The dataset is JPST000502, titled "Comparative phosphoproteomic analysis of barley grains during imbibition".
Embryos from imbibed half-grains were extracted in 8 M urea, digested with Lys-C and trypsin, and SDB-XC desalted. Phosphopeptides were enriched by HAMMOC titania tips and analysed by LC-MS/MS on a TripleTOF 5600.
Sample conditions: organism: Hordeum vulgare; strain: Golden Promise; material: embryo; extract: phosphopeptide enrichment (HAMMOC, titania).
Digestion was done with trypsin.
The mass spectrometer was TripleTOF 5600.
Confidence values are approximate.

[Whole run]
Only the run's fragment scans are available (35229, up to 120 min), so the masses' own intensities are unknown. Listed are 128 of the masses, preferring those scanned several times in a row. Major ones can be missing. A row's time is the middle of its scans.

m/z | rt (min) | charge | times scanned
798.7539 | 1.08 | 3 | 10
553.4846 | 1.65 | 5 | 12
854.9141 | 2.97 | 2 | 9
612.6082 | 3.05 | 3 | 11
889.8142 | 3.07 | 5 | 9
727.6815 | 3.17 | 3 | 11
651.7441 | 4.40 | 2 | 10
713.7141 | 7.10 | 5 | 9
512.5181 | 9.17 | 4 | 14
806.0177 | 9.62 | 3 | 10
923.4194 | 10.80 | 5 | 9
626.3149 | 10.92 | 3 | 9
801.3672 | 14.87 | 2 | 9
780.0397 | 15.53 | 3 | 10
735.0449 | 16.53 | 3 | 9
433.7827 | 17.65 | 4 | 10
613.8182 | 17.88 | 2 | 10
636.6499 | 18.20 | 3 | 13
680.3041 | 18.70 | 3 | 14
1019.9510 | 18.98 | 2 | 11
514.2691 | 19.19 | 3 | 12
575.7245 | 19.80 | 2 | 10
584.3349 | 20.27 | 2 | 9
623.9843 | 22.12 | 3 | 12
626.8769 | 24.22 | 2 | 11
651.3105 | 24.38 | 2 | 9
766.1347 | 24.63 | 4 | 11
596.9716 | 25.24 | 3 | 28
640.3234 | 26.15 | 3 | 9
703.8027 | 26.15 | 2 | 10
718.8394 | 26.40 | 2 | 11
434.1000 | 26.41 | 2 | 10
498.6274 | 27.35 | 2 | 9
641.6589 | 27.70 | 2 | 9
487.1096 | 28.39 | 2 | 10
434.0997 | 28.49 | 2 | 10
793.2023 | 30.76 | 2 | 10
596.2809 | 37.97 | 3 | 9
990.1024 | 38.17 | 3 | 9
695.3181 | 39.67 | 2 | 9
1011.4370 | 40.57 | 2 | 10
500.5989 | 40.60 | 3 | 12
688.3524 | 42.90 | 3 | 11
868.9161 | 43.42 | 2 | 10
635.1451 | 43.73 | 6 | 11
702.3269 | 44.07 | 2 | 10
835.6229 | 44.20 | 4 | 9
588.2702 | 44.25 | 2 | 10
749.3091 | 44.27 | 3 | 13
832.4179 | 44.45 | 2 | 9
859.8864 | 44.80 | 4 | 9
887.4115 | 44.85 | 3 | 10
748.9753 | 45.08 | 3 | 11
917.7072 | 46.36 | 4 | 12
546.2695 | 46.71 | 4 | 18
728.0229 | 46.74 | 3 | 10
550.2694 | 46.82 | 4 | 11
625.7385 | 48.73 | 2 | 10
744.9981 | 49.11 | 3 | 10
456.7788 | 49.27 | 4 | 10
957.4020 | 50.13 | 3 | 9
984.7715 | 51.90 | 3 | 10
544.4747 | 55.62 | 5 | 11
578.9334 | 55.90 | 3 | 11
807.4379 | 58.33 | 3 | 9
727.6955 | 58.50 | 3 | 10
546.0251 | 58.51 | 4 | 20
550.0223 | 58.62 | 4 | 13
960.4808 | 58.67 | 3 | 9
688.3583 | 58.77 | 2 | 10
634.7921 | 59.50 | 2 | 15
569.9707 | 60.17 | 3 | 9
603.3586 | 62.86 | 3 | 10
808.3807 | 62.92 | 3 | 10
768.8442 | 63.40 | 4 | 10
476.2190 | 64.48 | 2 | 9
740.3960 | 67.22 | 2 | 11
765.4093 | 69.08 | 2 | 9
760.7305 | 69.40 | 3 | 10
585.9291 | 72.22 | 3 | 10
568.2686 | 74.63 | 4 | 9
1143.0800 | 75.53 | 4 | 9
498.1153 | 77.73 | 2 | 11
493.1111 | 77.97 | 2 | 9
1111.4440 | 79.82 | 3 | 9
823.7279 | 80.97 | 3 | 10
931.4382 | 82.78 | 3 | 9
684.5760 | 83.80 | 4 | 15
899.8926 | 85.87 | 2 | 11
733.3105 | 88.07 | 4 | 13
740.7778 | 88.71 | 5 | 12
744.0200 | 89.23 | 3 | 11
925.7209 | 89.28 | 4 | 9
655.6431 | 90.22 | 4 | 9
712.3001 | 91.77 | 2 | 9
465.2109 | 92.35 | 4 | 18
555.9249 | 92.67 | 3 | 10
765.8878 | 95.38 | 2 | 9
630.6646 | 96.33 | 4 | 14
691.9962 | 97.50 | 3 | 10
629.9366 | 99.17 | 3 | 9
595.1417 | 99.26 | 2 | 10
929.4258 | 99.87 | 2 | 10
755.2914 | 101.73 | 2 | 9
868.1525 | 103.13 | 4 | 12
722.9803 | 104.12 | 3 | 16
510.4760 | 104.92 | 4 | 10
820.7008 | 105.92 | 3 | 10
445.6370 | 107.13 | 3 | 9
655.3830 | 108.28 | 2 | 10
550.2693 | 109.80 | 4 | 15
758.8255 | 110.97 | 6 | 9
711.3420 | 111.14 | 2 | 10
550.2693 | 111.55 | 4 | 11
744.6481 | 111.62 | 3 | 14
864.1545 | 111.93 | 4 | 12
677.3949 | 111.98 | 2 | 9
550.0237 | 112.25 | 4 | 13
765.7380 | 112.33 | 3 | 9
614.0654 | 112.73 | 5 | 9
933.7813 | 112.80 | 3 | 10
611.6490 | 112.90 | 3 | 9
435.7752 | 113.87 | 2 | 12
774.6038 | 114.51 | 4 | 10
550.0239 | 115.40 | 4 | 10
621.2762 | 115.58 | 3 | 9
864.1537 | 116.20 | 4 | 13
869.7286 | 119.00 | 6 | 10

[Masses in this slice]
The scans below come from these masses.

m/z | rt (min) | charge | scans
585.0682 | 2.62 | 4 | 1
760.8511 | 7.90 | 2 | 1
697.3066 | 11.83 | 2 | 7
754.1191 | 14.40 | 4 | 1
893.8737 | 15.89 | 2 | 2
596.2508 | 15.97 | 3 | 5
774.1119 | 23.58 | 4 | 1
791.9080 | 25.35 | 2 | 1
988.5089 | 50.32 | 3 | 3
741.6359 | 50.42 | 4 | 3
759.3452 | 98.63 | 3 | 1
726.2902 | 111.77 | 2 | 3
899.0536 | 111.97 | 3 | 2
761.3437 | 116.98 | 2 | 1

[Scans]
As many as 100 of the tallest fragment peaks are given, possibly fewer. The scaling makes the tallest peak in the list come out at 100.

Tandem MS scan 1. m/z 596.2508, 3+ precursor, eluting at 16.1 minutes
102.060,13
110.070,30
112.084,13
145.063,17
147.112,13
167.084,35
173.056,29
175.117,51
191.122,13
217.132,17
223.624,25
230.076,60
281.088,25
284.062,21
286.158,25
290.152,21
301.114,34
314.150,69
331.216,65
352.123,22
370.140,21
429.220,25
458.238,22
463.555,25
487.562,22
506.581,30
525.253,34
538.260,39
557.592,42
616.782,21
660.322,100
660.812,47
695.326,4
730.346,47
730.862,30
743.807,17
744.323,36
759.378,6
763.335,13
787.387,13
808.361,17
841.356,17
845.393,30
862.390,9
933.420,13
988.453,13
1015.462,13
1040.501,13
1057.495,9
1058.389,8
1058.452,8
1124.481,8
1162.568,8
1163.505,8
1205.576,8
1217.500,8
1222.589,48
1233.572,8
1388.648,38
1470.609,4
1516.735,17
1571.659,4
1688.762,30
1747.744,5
Rank 1: DGGAS[Phospho]PFAAAVSDDDRR
Reliability: 0.99
Annotation: 145.063 (a2+) | 173.056 (b2+) | 175.117 (y1+) | 223.624 (y3++) | 230.076 (b3+) | 301.114 (b4+) | 331.216 (y2+) | 370.140 (b5-H3PO4+) | 429.220 (y3-NH3+) | 458.238 (int PFAAA) | 538.260 (y10++) | 660.322 (y12++) | 730.346 (y14-H3PO4++) | 743.807 (y13++) | 763.335 (y6+) | 862.390 (y7+) | 933.420 (y8+) | 1057.495 (y10-H2O+) | 1205.576 (y11-NH3+) | 1222.589 (y11+) | 1388.648 (y13-H3PO4+) | 1516.735 (y15-H3PO4+)

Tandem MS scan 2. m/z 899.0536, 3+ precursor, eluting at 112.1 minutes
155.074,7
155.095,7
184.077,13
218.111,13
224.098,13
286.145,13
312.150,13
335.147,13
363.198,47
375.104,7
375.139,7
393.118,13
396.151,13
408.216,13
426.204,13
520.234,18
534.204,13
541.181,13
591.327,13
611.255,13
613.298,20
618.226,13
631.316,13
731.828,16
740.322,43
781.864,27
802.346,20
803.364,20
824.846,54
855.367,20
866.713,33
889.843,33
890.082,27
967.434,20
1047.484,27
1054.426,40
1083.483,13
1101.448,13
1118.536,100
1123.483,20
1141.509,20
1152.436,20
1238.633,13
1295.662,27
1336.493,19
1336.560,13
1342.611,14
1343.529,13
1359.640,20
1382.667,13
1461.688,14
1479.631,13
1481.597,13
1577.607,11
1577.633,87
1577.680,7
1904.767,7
Rank 1: GNTGM[Oxidation]KPTPFAPSGPSSGGS[Phospho]GNSYSTR
Reliability: 0.85
Annotation: 363.198 (y3+) | 613.298 (y5+) | 740.322 (y16-H3PO4++) | 803.364 (b8+) | 824.846 (y17++) | 889.843 (y18-NH3++) | 967.434 (y10-H3PO4+) | 1047.484 (b10+) | 1118.536 (b11+) | 1141.509 (y12-H3PO4+) | 1152.436 (y11+) | 1336.493 (y13+) | 1342.611 (b14-NH3+) | 1359.640 (b14+) | 1479.631 (y16-H3PO4+) | 1577.633 (y16+)

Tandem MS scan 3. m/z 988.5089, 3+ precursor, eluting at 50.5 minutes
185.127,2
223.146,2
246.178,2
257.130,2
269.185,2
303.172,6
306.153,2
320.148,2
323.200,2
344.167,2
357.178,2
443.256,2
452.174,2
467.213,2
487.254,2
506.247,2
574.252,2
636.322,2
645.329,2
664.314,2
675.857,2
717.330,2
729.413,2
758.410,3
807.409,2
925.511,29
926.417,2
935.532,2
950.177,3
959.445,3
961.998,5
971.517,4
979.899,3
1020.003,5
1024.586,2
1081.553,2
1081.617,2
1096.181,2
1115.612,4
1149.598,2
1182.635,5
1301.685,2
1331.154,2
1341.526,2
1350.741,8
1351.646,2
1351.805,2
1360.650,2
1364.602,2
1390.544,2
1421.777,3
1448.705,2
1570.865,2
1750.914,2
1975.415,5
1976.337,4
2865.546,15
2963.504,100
Rank 1: S[Phospho]TSIRQPLIHSQNAPATGVPVPTLDQR
Reliability: 0.75
Runners-up: STS[Phospho]IRQPLIHSQNAPATGVPVPTLDQR (0.05); ST[Phospho]SIRQPLIHSQNAPATGVPVPTLDQR (0.05)
Annotation (best match): 303.172 (y2+) | 357.178 (int LDQ) | 758.410 (b14-H3PO4++) | 807.409 (b14++) | 925.511 (y8+) | 1020.003 (b19++) | 1024.586 (y9+) | 1081.617 (y10+) | 1115.612 (b10-H3PO4+) | 1182.635 (y11+) | 1331.154 (b25++) | 1350.741 (y13+) | 1421.777 (y14+) | 1750.914 (y17+) | 2963.504 (p+)

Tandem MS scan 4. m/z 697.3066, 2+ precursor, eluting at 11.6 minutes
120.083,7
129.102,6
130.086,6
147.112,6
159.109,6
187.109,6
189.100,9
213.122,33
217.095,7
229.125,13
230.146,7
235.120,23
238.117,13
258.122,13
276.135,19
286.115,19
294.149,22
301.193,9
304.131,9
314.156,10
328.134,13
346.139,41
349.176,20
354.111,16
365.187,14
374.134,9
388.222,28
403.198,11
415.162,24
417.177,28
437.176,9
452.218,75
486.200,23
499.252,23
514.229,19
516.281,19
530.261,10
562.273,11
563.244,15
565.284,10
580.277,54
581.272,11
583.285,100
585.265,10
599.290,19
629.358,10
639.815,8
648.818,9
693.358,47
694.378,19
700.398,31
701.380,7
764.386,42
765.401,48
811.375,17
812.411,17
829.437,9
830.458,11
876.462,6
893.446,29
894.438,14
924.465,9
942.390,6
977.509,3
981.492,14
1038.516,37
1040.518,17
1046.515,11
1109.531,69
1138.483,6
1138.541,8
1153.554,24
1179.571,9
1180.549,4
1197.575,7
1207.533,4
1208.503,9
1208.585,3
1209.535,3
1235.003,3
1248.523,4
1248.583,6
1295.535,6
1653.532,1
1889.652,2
Rank 1: VSS[Phospho]FEALQSAM[Oxidation]K
Reliability: 0.95
Annotation: 120.083 (Imm-F) | 129.102 (y1-H2O+) | 130.086 (y1-NH3+) | 147.112 (y1+) | 187.109 (b2+) | 294.149 (y2+) | 354.111 (b3+) | 365.187 (y3+) | 388.222 (y4-CH4SO+) | 403.198 (b4-H3PO4+) | 452.218 (y4+) | 516.281 (y5-CH4SO+) | 562.273 (y5-H2O+) | 563.244 (y5-NH3+) | 580.277 (y5+) | 693.358 (y6+) | 700.398 (y7-CH4SO+) | 764.386 (y7+) | 893.446 (y8+) | 942.390 (b8+) | 1040.518 (y9+) | 1109.531 (y10-H3PO4+)
Probably mixed in: GALDGGLDIPHSDK/2 at m/z 697.85, with 583.285 (y5+) | 812.411 (b9+) | 1153.554 (y11+) | 1248.583 (b13+)

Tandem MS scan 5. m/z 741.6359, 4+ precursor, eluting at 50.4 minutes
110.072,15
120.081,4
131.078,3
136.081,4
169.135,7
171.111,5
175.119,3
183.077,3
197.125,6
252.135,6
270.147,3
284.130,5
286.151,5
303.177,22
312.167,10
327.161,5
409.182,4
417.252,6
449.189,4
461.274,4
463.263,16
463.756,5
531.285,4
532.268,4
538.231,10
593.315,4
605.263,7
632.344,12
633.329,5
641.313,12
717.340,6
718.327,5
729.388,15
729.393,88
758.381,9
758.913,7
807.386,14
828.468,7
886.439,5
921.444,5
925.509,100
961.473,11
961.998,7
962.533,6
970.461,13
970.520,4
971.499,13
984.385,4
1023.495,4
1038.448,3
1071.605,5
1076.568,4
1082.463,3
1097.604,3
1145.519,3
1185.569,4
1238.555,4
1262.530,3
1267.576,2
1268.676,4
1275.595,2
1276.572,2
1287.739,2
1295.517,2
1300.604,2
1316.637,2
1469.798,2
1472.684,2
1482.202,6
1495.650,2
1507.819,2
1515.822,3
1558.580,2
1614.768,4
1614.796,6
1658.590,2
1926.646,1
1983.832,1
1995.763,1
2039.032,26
Rank 1: S[Phospho]TSIRQPLIHSQNAPATGVPVPTLDQR
Reliability: 0.65
Runners-up: STSIRQPLIHS[Phospho]QNAPATGVPVPTLDQR (0.10); ST[Phospho]SIRQPLIHSQNAPATGVPVPTLDQR (0.05); STS[Phospho]IRQPLIHSQNAPATGVPVPTLDQR (0.05)
Annotation (best match): 110.072 (Imm-H) | 175.119 (y1+) | 252.135 (int PAT-H2O) | 270.147 (int PAT) | 286.151 (y2-NH3+) | 303.177 (y2+) | 463.263 (y8++) | 531.285 (y4+) | 632.344 (y5+) | 729.388 (y6+) | 807.386 (b14++) | 828.468 (y7+) | 925.509 (y8+) | 961.473 (b18-H2O++) | 970.461 (b18++) | 1076.568 (b9+) | 1097.604 (y21-NH3++) | 1515.822 (b14-H3PO4+) | 2039.032 (b19+)

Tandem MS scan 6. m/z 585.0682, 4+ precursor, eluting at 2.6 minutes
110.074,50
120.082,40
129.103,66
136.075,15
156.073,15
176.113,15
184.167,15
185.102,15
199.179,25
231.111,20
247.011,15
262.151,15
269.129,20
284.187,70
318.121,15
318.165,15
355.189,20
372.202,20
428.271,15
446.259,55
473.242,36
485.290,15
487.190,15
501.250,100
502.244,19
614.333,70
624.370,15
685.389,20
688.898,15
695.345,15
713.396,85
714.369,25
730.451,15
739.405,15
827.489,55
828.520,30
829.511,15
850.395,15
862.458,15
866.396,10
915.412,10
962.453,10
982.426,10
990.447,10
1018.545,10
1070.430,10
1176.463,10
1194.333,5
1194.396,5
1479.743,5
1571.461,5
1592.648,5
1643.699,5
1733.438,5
Rank 1: SRQELVFTEEYKPVGKPTTK
Reliability: 0.90
Annotation: 120.082 (Imm-F) | 129.103 (y1-H2O+) | 136.075 (Imm-Y) | 372.202 (b3+) | 446.259 (y4+) | 501.250 (b4+) | 614.333 (b5+) | 624.370 (y11++) | 713.396 (b6+) | 730.451 (y7+) | 739.405 (y13++) | 827.489 (y8+) | 862.458 (y15++)

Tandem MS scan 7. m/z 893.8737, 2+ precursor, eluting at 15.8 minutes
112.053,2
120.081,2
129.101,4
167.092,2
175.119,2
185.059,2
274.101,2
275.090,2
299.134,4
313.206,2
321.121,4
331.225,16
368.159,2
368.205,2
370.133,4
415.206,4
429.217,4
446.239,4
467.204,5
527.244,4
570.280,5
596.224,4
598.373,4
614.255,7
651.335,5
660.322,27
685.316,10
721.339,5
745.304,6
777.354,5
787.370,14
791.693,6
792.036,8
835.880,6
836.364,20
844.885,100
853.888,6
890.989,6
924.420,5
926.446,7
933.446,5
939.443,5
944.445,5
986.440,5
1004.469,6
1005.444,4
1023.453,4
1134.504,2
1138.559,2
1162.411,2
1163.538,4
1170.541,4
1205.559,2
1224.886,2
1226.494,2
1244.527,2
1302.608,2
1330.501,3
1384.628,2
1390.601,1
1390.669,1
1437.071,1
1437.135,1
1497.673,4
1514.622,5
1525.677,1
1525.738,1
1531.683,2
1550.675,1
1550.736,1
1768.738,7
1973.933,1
The same neutral mass as scan 1, in a different charge state and at about the same time. Shared peaks include scan 1's y1+, y2+ and y12++.
Rank 1: DGGAS[Phospho]PFAAAVSDDDRR
Reliability: 0.99
Annotation: 120.081 (Imm-F) | 175.119 (y1+) | 331.225 (y2+) | 370.133 (b5-H3PO4+) | 429.217 (y3-NH3+) | 446.239 (y3+) | 614.255 (b7-H3PO4+) | 660.322 (y12++) | 787.370 (y16-H3PO4++) | 836.364 (y16++) | 844.885 (p-H3PO4++) | 926.446 (b11-H3PO4+) | 933.446 (y8+) | 1004.469 (y9+) | 1205.559 (y11-NH3+) | 1226.494 (b13+) | 1302.608 (y12-NH3+) | 1514.622 (b16-H3PO4+)

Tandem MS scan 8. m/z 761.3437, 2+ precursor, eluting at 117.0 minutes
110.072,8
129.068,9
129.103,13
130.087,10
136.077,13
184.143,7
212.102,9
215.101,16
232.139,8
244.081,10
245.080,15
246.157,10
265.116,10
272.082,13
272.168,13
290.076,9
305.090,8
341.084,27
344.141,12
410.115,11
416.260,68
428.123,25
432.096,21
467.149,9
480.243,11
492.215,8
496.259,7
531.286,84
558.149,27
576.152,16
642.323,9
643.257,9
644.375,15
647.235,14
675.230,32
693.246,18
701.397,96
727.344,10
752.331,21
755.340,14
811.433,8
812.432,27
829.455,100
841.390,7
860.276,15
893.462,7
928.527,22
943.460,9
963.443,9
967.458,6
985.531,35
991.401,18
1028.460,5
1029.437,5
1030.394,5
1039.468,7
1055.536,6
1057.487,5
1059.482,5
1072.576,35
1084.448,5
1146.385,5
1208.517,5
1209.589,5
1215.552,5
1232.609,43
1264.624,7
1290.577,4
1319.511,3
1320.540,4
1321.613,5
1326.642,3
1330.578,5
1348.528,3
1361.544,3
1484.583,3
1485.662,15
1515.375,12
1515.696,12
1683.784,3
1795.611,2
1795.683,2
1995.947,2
Rank 1: EC[Carbamidomethyl]C[Carbamidomethyl]SGVQGLN[Deamidated]GLAR
Reliability: 0.99
Annotation: 246.157 (y2+) | 305.090 (int C[Carbamidomethyl]SG) | 416.260 (y4+) | 432.096 (b3-H2O+) | 531.286 (y5+) | 576.152 (b5-H2O+) | 644.375 (y6+) | 675.230 (b6-H2O+) | 701.397 (y7+) | 752.331 (p-H2O++) | 812.432 (y8-NH3+) | 829.455 (y8+) | 928.527 (y9+) | 991.401 (b9+) | 1072.576 (y11+) | 1232.609 (y12+)

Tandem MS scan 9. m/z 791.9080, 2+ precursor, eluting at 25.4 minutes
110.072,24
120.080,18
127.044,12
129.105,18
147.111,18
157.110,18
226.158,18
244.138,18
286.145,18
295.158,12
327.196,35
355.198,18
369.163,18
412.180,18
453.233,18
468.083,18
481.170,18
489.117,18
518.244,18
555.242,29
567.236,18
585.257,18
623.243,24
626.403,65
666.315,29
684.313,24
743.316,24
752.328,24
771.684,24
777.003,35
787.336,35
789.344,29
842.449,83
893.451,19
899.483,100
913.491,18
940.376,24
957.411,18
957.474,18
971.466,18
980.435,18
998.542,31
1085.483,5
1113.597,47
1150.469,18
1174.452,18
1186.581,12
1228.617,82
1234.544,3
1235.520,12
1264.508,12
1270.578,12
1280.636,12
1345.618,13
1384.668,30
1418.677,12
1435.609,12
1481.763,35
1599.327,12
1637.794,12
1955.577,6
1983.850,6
Rank 1: TPGVDDVSGEPLIQR
Reliability: 0.99
Annotation: 157.110 (y1-H2O+) | 355.198 (b4+) | 567.236 (b6-H2O+) | 585.257 (b6+) | 626.403 (y5+) | 666.315 (b7-H2O+) | 684.313 (b7+) | 899.483 (y8+) | 957.411 (b10+) | 1113.597 (y10+) | 1228.617 (y11+) | 1280.636 (b13+) | 1481.763 (y14+)

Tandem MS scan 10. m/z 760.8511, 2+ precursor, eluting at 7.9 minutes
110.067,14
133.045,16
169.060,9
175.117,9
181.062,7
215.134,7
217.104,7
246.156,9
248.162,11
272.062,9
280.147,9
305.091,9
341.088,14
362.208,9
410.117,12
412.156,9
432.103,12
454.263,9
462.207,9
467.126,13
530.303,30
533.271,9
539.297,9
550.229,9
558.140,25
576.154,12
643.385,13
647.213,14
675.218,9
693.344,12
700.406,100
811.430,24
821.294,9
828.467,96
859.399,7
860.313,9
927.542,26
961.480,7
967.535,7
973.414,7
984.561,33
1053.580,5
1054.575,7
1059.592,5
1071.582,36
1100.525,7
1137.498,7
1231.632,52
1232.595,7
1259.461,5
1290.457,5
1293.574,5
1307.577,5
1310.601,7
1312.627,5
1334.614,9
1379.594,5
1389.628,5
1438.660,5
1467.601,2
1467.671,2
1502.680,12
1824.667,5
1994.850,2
Relative to scan 8, the neutral mass is about 0.99 Da lighter. Recurring here: that scan's y2+. Moved by the same mass: that scan's y5+ to 530.303, y6+ to 643.385, y7+ to 700.406, y8+ to 828.467, y9+ to 927.542.
Rank 1: EC[Carbamidomethyl]C[Carbamidomethyl]SGVQGLNGLAR
Reliability: 0.99
Annotation: 175.117 (y1+) | 246.156 (y2+) | 305.091 (int C[Carbamidomethyl]SG) | 432.103 (b3-H2O+) | 530.303 (y5+) | 576.154 (b5-H2O+) | 643.385 (y6+) | 675.218 (b6-H2O+) | 700.406 (y7+) | 811.430 (y8-NH3+) | 821.294 (b7+) | 828.467 (y8+) | 860.313 (b8-H2O+) | 927.542 (y9+) | 967.535 (y10-NH3+) | 984.561 (y10+) | 1053.580 (y11-H2O+) | 1054.575 (y11-NH3+) | 1071.582 (y11+) | 1231.632 (y12+)

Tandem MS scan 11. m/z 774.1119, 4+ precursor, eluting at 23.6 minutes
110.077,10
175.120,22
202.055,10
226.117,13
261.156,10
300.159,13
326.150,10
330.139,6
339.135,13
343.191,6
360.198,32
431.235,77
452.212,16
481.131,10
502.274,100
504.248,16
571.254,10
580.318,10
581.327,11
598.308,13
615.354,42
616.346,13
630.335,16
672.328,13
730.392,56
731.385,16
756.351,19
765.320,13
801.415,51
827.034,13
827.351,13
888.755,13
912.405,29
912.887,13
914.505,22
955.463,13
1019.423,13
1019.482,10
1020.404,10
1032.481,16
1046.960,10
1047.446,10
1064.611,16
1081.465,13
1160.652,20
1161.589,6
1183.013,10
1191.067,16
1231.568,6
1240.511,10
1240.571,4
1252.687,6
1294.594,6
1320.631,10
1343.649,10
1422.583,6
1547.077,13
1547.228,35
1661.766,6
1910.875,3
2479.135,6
Rank 1: AM[Oxidation]EEREEKPKVPS[Phospho]TDPDGSLADLAAGQR
Reliability: 0.50
Runners-up: AM[Oxidation]EEREEKPKVPST[Phospho]DPDGSLADLAAGQR (0.35)
Annotation (best match): 175.120 (y1+) | 360.198 (y3+) | 431.235 (y4+) | 481.131 (int PS[Phospho]TD) | 502.274 (y5+) | 615.354 (y6+) | 672.328 (b11++) | 730.392 (y7+) | 756.351 (y27++++) | 801.415 (y8+) | 827.034 (b22+++) | 827.351 (y16++) | 912.405 (b15++) | 914.505 (y9+) | 1046.960 (b18++) | 1081.465 (b19-H2O++) | 1191.067 (b22-H3PO4++) | 1343.649 (b11+)

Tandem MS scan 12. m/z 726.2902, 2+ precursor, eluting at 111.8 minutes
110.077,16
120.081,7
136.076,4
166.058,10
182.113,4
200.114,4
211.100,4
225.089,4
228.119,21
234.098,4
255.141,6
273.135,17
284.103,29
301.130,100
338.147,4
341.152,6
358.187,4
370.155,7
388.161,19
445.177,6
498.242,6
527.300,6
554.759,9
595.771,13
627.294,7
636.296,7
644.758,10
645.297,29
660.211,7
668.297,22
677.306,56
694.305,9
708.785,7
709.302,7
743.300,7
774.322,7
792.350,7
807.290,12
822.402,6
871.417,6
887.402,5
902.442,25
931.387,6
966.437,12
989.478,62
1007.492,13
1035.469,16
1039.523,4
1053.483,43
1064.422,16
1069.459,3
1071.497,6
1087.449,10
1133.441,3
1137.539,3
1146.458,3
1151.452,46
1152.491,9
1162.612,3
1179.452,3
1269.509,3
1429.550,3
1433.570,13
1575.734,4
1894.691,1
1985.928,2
Rank 1: YHSGSLFGM[Oxidation]NS[Phospho]R
Reliability: 0.99
Annotation: 120.081 (Imm-F) | 136.076 (Imm-Y) | 273.135 (a2+) | 301.130 (b2+) | 358.187 (y3-H3PO4+) | 370.155 (b3-H2O+) | 388.161 (b3+) | 445.177 (b4+) | 595.771 (y11-H3PO4++) | 627.294 (b6-H2O+) | 644.758 (y11++) | 645.297 (b6+) | 660.211 (y5+) | 677.306 (p-H3PO4++) | 709.302 (y6-H3PO4+) | 807.290 (y6+) | 966.437 (y9-H3PO4+) | 1053.483 (y10-H3PO4+) | 1064.422 (y9+) | 1087.449 (y10-CH4SO+) | 1133.441 (y10-H2O+) | 1151.452 (y10+)

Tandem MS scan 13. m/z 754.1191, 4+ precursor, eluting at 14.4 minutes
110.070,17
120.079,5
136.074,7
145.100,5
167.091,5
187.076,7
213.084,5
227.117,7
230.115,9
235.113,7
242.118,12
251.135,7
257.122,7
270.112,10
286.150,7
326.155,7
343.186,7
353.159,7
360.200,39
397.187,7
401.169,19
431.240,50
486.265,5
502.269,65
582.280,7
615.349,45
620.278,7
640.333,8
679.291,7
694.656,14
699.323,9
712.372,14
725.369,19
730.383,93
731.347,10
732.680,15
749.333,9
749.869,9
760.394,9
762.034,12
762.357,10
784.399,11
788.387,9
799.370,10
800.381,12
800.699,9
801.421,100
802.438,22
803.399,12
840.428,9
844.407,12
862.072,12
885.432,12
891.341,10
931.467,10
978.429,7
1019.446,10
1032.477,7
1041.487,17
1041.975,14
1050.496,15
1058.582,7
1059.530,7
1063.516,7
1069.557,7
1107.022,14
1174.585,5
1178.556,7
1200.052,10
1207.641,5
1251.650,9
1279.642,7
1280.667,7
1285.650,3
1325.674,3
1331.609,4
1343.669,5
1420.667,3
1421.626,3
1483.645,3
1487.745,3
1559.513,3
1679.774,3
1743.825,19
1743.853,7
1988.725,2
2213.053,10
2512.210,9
Rank 1: AM[Oxidation]EEREEKPKVPSTDPDGSLADLAAGQR
Reliability: 0.90
Annotation: 257.122 (int AGQ) | 286.150 (y2-NH3+) | 360.200 (y3+) | 401.169 (int PSTD) | 431.240 (y4+) | 502.269 (y5+) | 615.349 (y6+) | 712.372 (y7-H2O+) | 730.383 (y7+) | 749.869 (p-NH3++++) | 762.034 (b21+++) | 784.399 (y8-NH3+) | 800.381 (b22+++) | 801.421 (y8+) | 885.432 (y18++) | 891.341 (b7+) | 1019.446 (b8+) | 1041.487 (b19-H2O++) | 1041.975 (b19-NH3++) | 1050.496 (b19++) | 1107.022 (b20++) | 1200.052 (b22++) | 1325.674 (b11-H2O+) | 1343.669 (b11+) | 1743.825 (b15+) | 2213.053 (b20+) | 2512.210 (b23+)

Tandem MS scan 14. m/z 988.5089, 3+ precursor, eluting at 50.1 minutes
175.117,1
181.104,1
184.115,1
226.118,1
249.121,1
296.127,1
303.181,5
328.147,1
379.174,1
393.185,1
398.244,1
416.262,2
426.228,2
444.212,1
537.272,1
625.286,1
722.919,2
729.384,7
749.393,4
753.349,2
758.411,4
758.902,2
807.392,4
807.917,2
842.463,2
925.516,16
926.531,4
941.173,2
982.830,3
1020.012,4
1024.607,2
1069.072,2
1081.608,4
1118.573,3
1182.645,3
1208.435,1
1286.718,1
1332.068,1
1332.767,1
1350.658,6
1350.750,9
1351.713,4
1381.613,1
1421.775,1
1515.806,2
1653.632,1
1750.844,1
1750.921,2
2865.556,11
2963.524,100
Rank 1: S[Phospho]TSIRQPLIHSQNAPATGVPVPTLDQR
Reliability: 0.70
Runners-up: STS[Phospho]IRQPLIHSQNAPATGVPVPTLDQR (0.10); ST[Phospho]SIRQPLIHSQNAPATGVPVPTLDQR (0.10)
Annotation (best match): 175.117 (y1+) | 303.181 (y2+) | 729.384 (y6+) | 758.411 (b14-H3PO4++) | 807.392 (b14++) | 842.463 (b16-H3PO4++) | 925.516 (y8+) | 982.830 (p-NH3+++) | 1020.012 (b19++) | 1069.072 (b21-H3PO4++) | 1081.608 (y10+) | 1182.645 (y11+) | 1350.750 (y13+) | 1421.775 (y14+) | 1515.806 (b14-H3PO4+) | 1750.921 (y17+) | 2963.524 (p+)

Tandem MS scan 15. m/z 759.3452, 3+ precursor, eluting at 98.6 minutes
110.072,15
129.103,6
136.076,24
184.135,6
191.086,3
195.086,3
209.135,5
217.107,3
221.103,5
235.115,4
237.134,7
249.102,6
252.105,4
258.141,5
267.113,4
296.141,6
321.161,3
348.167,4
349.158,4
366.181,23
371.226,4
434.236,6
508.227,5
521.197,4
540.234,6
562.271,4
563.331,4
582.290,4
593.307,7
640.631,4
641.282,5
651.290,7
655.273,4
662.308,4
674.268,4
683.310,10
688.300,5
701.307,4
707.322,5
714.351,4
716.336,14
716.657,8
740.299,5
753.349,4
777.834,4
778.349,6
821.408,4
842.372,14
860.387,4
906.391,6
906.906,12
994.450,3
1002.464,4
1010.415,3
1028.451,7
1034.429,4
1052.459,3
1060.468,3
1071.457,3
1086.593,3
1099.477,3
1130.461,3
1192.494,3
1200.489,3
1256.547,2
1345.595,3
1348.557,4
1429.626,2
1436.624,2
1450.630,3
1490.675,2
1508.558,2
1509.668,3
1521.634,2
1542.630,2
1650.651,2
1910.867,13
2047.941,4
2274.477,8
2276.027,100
Rank 1: VEHVQPSRC[Glutathione]NEEFLQR
Reliability: 0.35
Annotation: 110.072 (Imm-H) | 348.167 (b3-H2O+) | 366.181 (b3+) | 563.331 (y4+) | 593.307 (b5+) | 683.310 (y14+++) | 753.349 (p-H2O+++) | 821.408 (y6+) | 842.372 (y11++) | 906.391 (y12++) | 1910.867 (y13+) | 2047.941 (y14+) | 2276.027 (p+)

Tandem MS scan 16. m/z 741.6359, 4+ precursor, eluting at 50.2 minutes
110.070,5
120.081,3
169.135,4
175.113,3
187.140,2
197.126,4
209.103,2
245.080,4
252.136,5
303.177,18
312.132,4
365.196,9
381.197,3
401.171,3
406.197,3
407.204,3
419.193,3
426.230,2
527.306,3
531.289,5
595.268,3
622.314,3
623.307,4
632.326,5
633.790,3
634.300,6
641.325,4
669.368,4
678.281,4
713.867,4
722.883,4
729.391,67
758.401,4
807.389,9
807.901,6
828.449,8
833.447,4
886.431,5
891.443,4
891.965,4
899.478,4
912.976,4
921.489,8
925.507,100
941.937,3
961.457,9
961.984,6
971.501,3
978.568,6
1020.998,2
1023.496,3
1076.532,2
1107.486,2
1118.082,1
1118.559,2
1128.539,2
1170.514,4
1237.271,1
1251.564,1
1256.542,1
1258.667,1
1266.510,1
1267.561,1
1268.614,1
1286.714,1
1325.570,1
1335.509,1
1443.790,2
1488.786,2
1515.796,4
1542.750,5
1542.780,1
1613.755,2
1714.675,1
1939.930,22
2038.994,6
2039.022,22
Rank 1: S[Phospho]TSIRQPLIHSQNAPATGVPVPTLDQR
Reliability: 0.55
Runners-up: ST[Phospho]SIRQPLIHSQNAPATGVPVPTLDQR (0.20); STS[Phospho]IRQPLIHSQNAPATGVPVPTLDQR (0.15)
Annotation (best match): 110.070 (Imm-H) | 197.126 (int VP) | 303.177 (y2+) | 365.196 (y6++) | 401.171 (y3-NH3+) | 426.230 (int PATGV) | 531.289 (y4+) | 632.326 (y5+) | 722.883 (b13-H3PO4++) | 729.391 (y6+) | 758.401 (b14-H3PO4++) | 807.389 (b14++) | 828.449 (y7+) | 891.443 (b16++) | 921.489 (b18-H3PO4++) | 925.507 (y8+) | 961.457 (b18-H2O++) | 978.568 (b9-H3PO4+) | 1076.532 (b9+) | 1118.082 (b21++) | 1515.796 (b14-H3PO4+) | 1542.750 (b13+) | 1613.755 (b14+) | 1939.930 (b18+) | 2038.994 (b19+)

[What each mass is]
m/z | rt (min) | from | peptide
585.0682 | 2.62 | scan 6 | SRQELVFTEEYKPVGKPTTK
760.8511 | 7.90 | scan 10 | EC[Carbamidomethyl]C[Carbamidomethyl]SGVQGLNGLAR
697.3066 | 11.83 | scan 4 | VSS[Phospho]FEALQSAM[Oxidation]K
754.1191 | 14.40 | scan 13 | AM[Oxidation]EEREEKPKVPSTDPDGSLADLAAGQR
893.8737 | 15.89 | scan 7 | DGGAS[Phospho]PFAAAVSDDDRR
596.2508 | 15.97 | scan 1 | DGGAS[Phospho]PFAAAVSDDDRR
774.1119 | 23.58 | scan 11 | AM[Oxidation]EEREEKPKVPS[Phospho]TDPDGSLADLAAGQR (site uncertain)
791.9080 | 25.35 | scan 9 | TPGVDDVSGEPLIQR
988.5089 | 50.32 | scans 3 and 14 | S[Phospho]TSIRQPLIHSQNAPATGVPVPTLDQR (site uncertain)
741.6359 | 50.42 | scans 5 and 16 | S[Phospho]TSIRQPLIHSQNAPATGVPVPTLDQR (site uncertain)
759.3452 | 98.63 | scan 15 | VEHVQPSRC[Glutathione]NEEFLQR (only a guess)
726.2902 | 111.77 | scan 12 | YHSGSLFGM[Oxidation]NS[Phospho]R
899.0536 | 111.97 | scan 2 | GNTGM[Oxidation]KPTPFAPSGPSSGGS[Phospho]GNSYSTR
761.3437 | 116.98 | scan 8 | EC[Carbamidomethyl]C[Carbamidomethyl]SGVQGLN[Deamidated]GLAR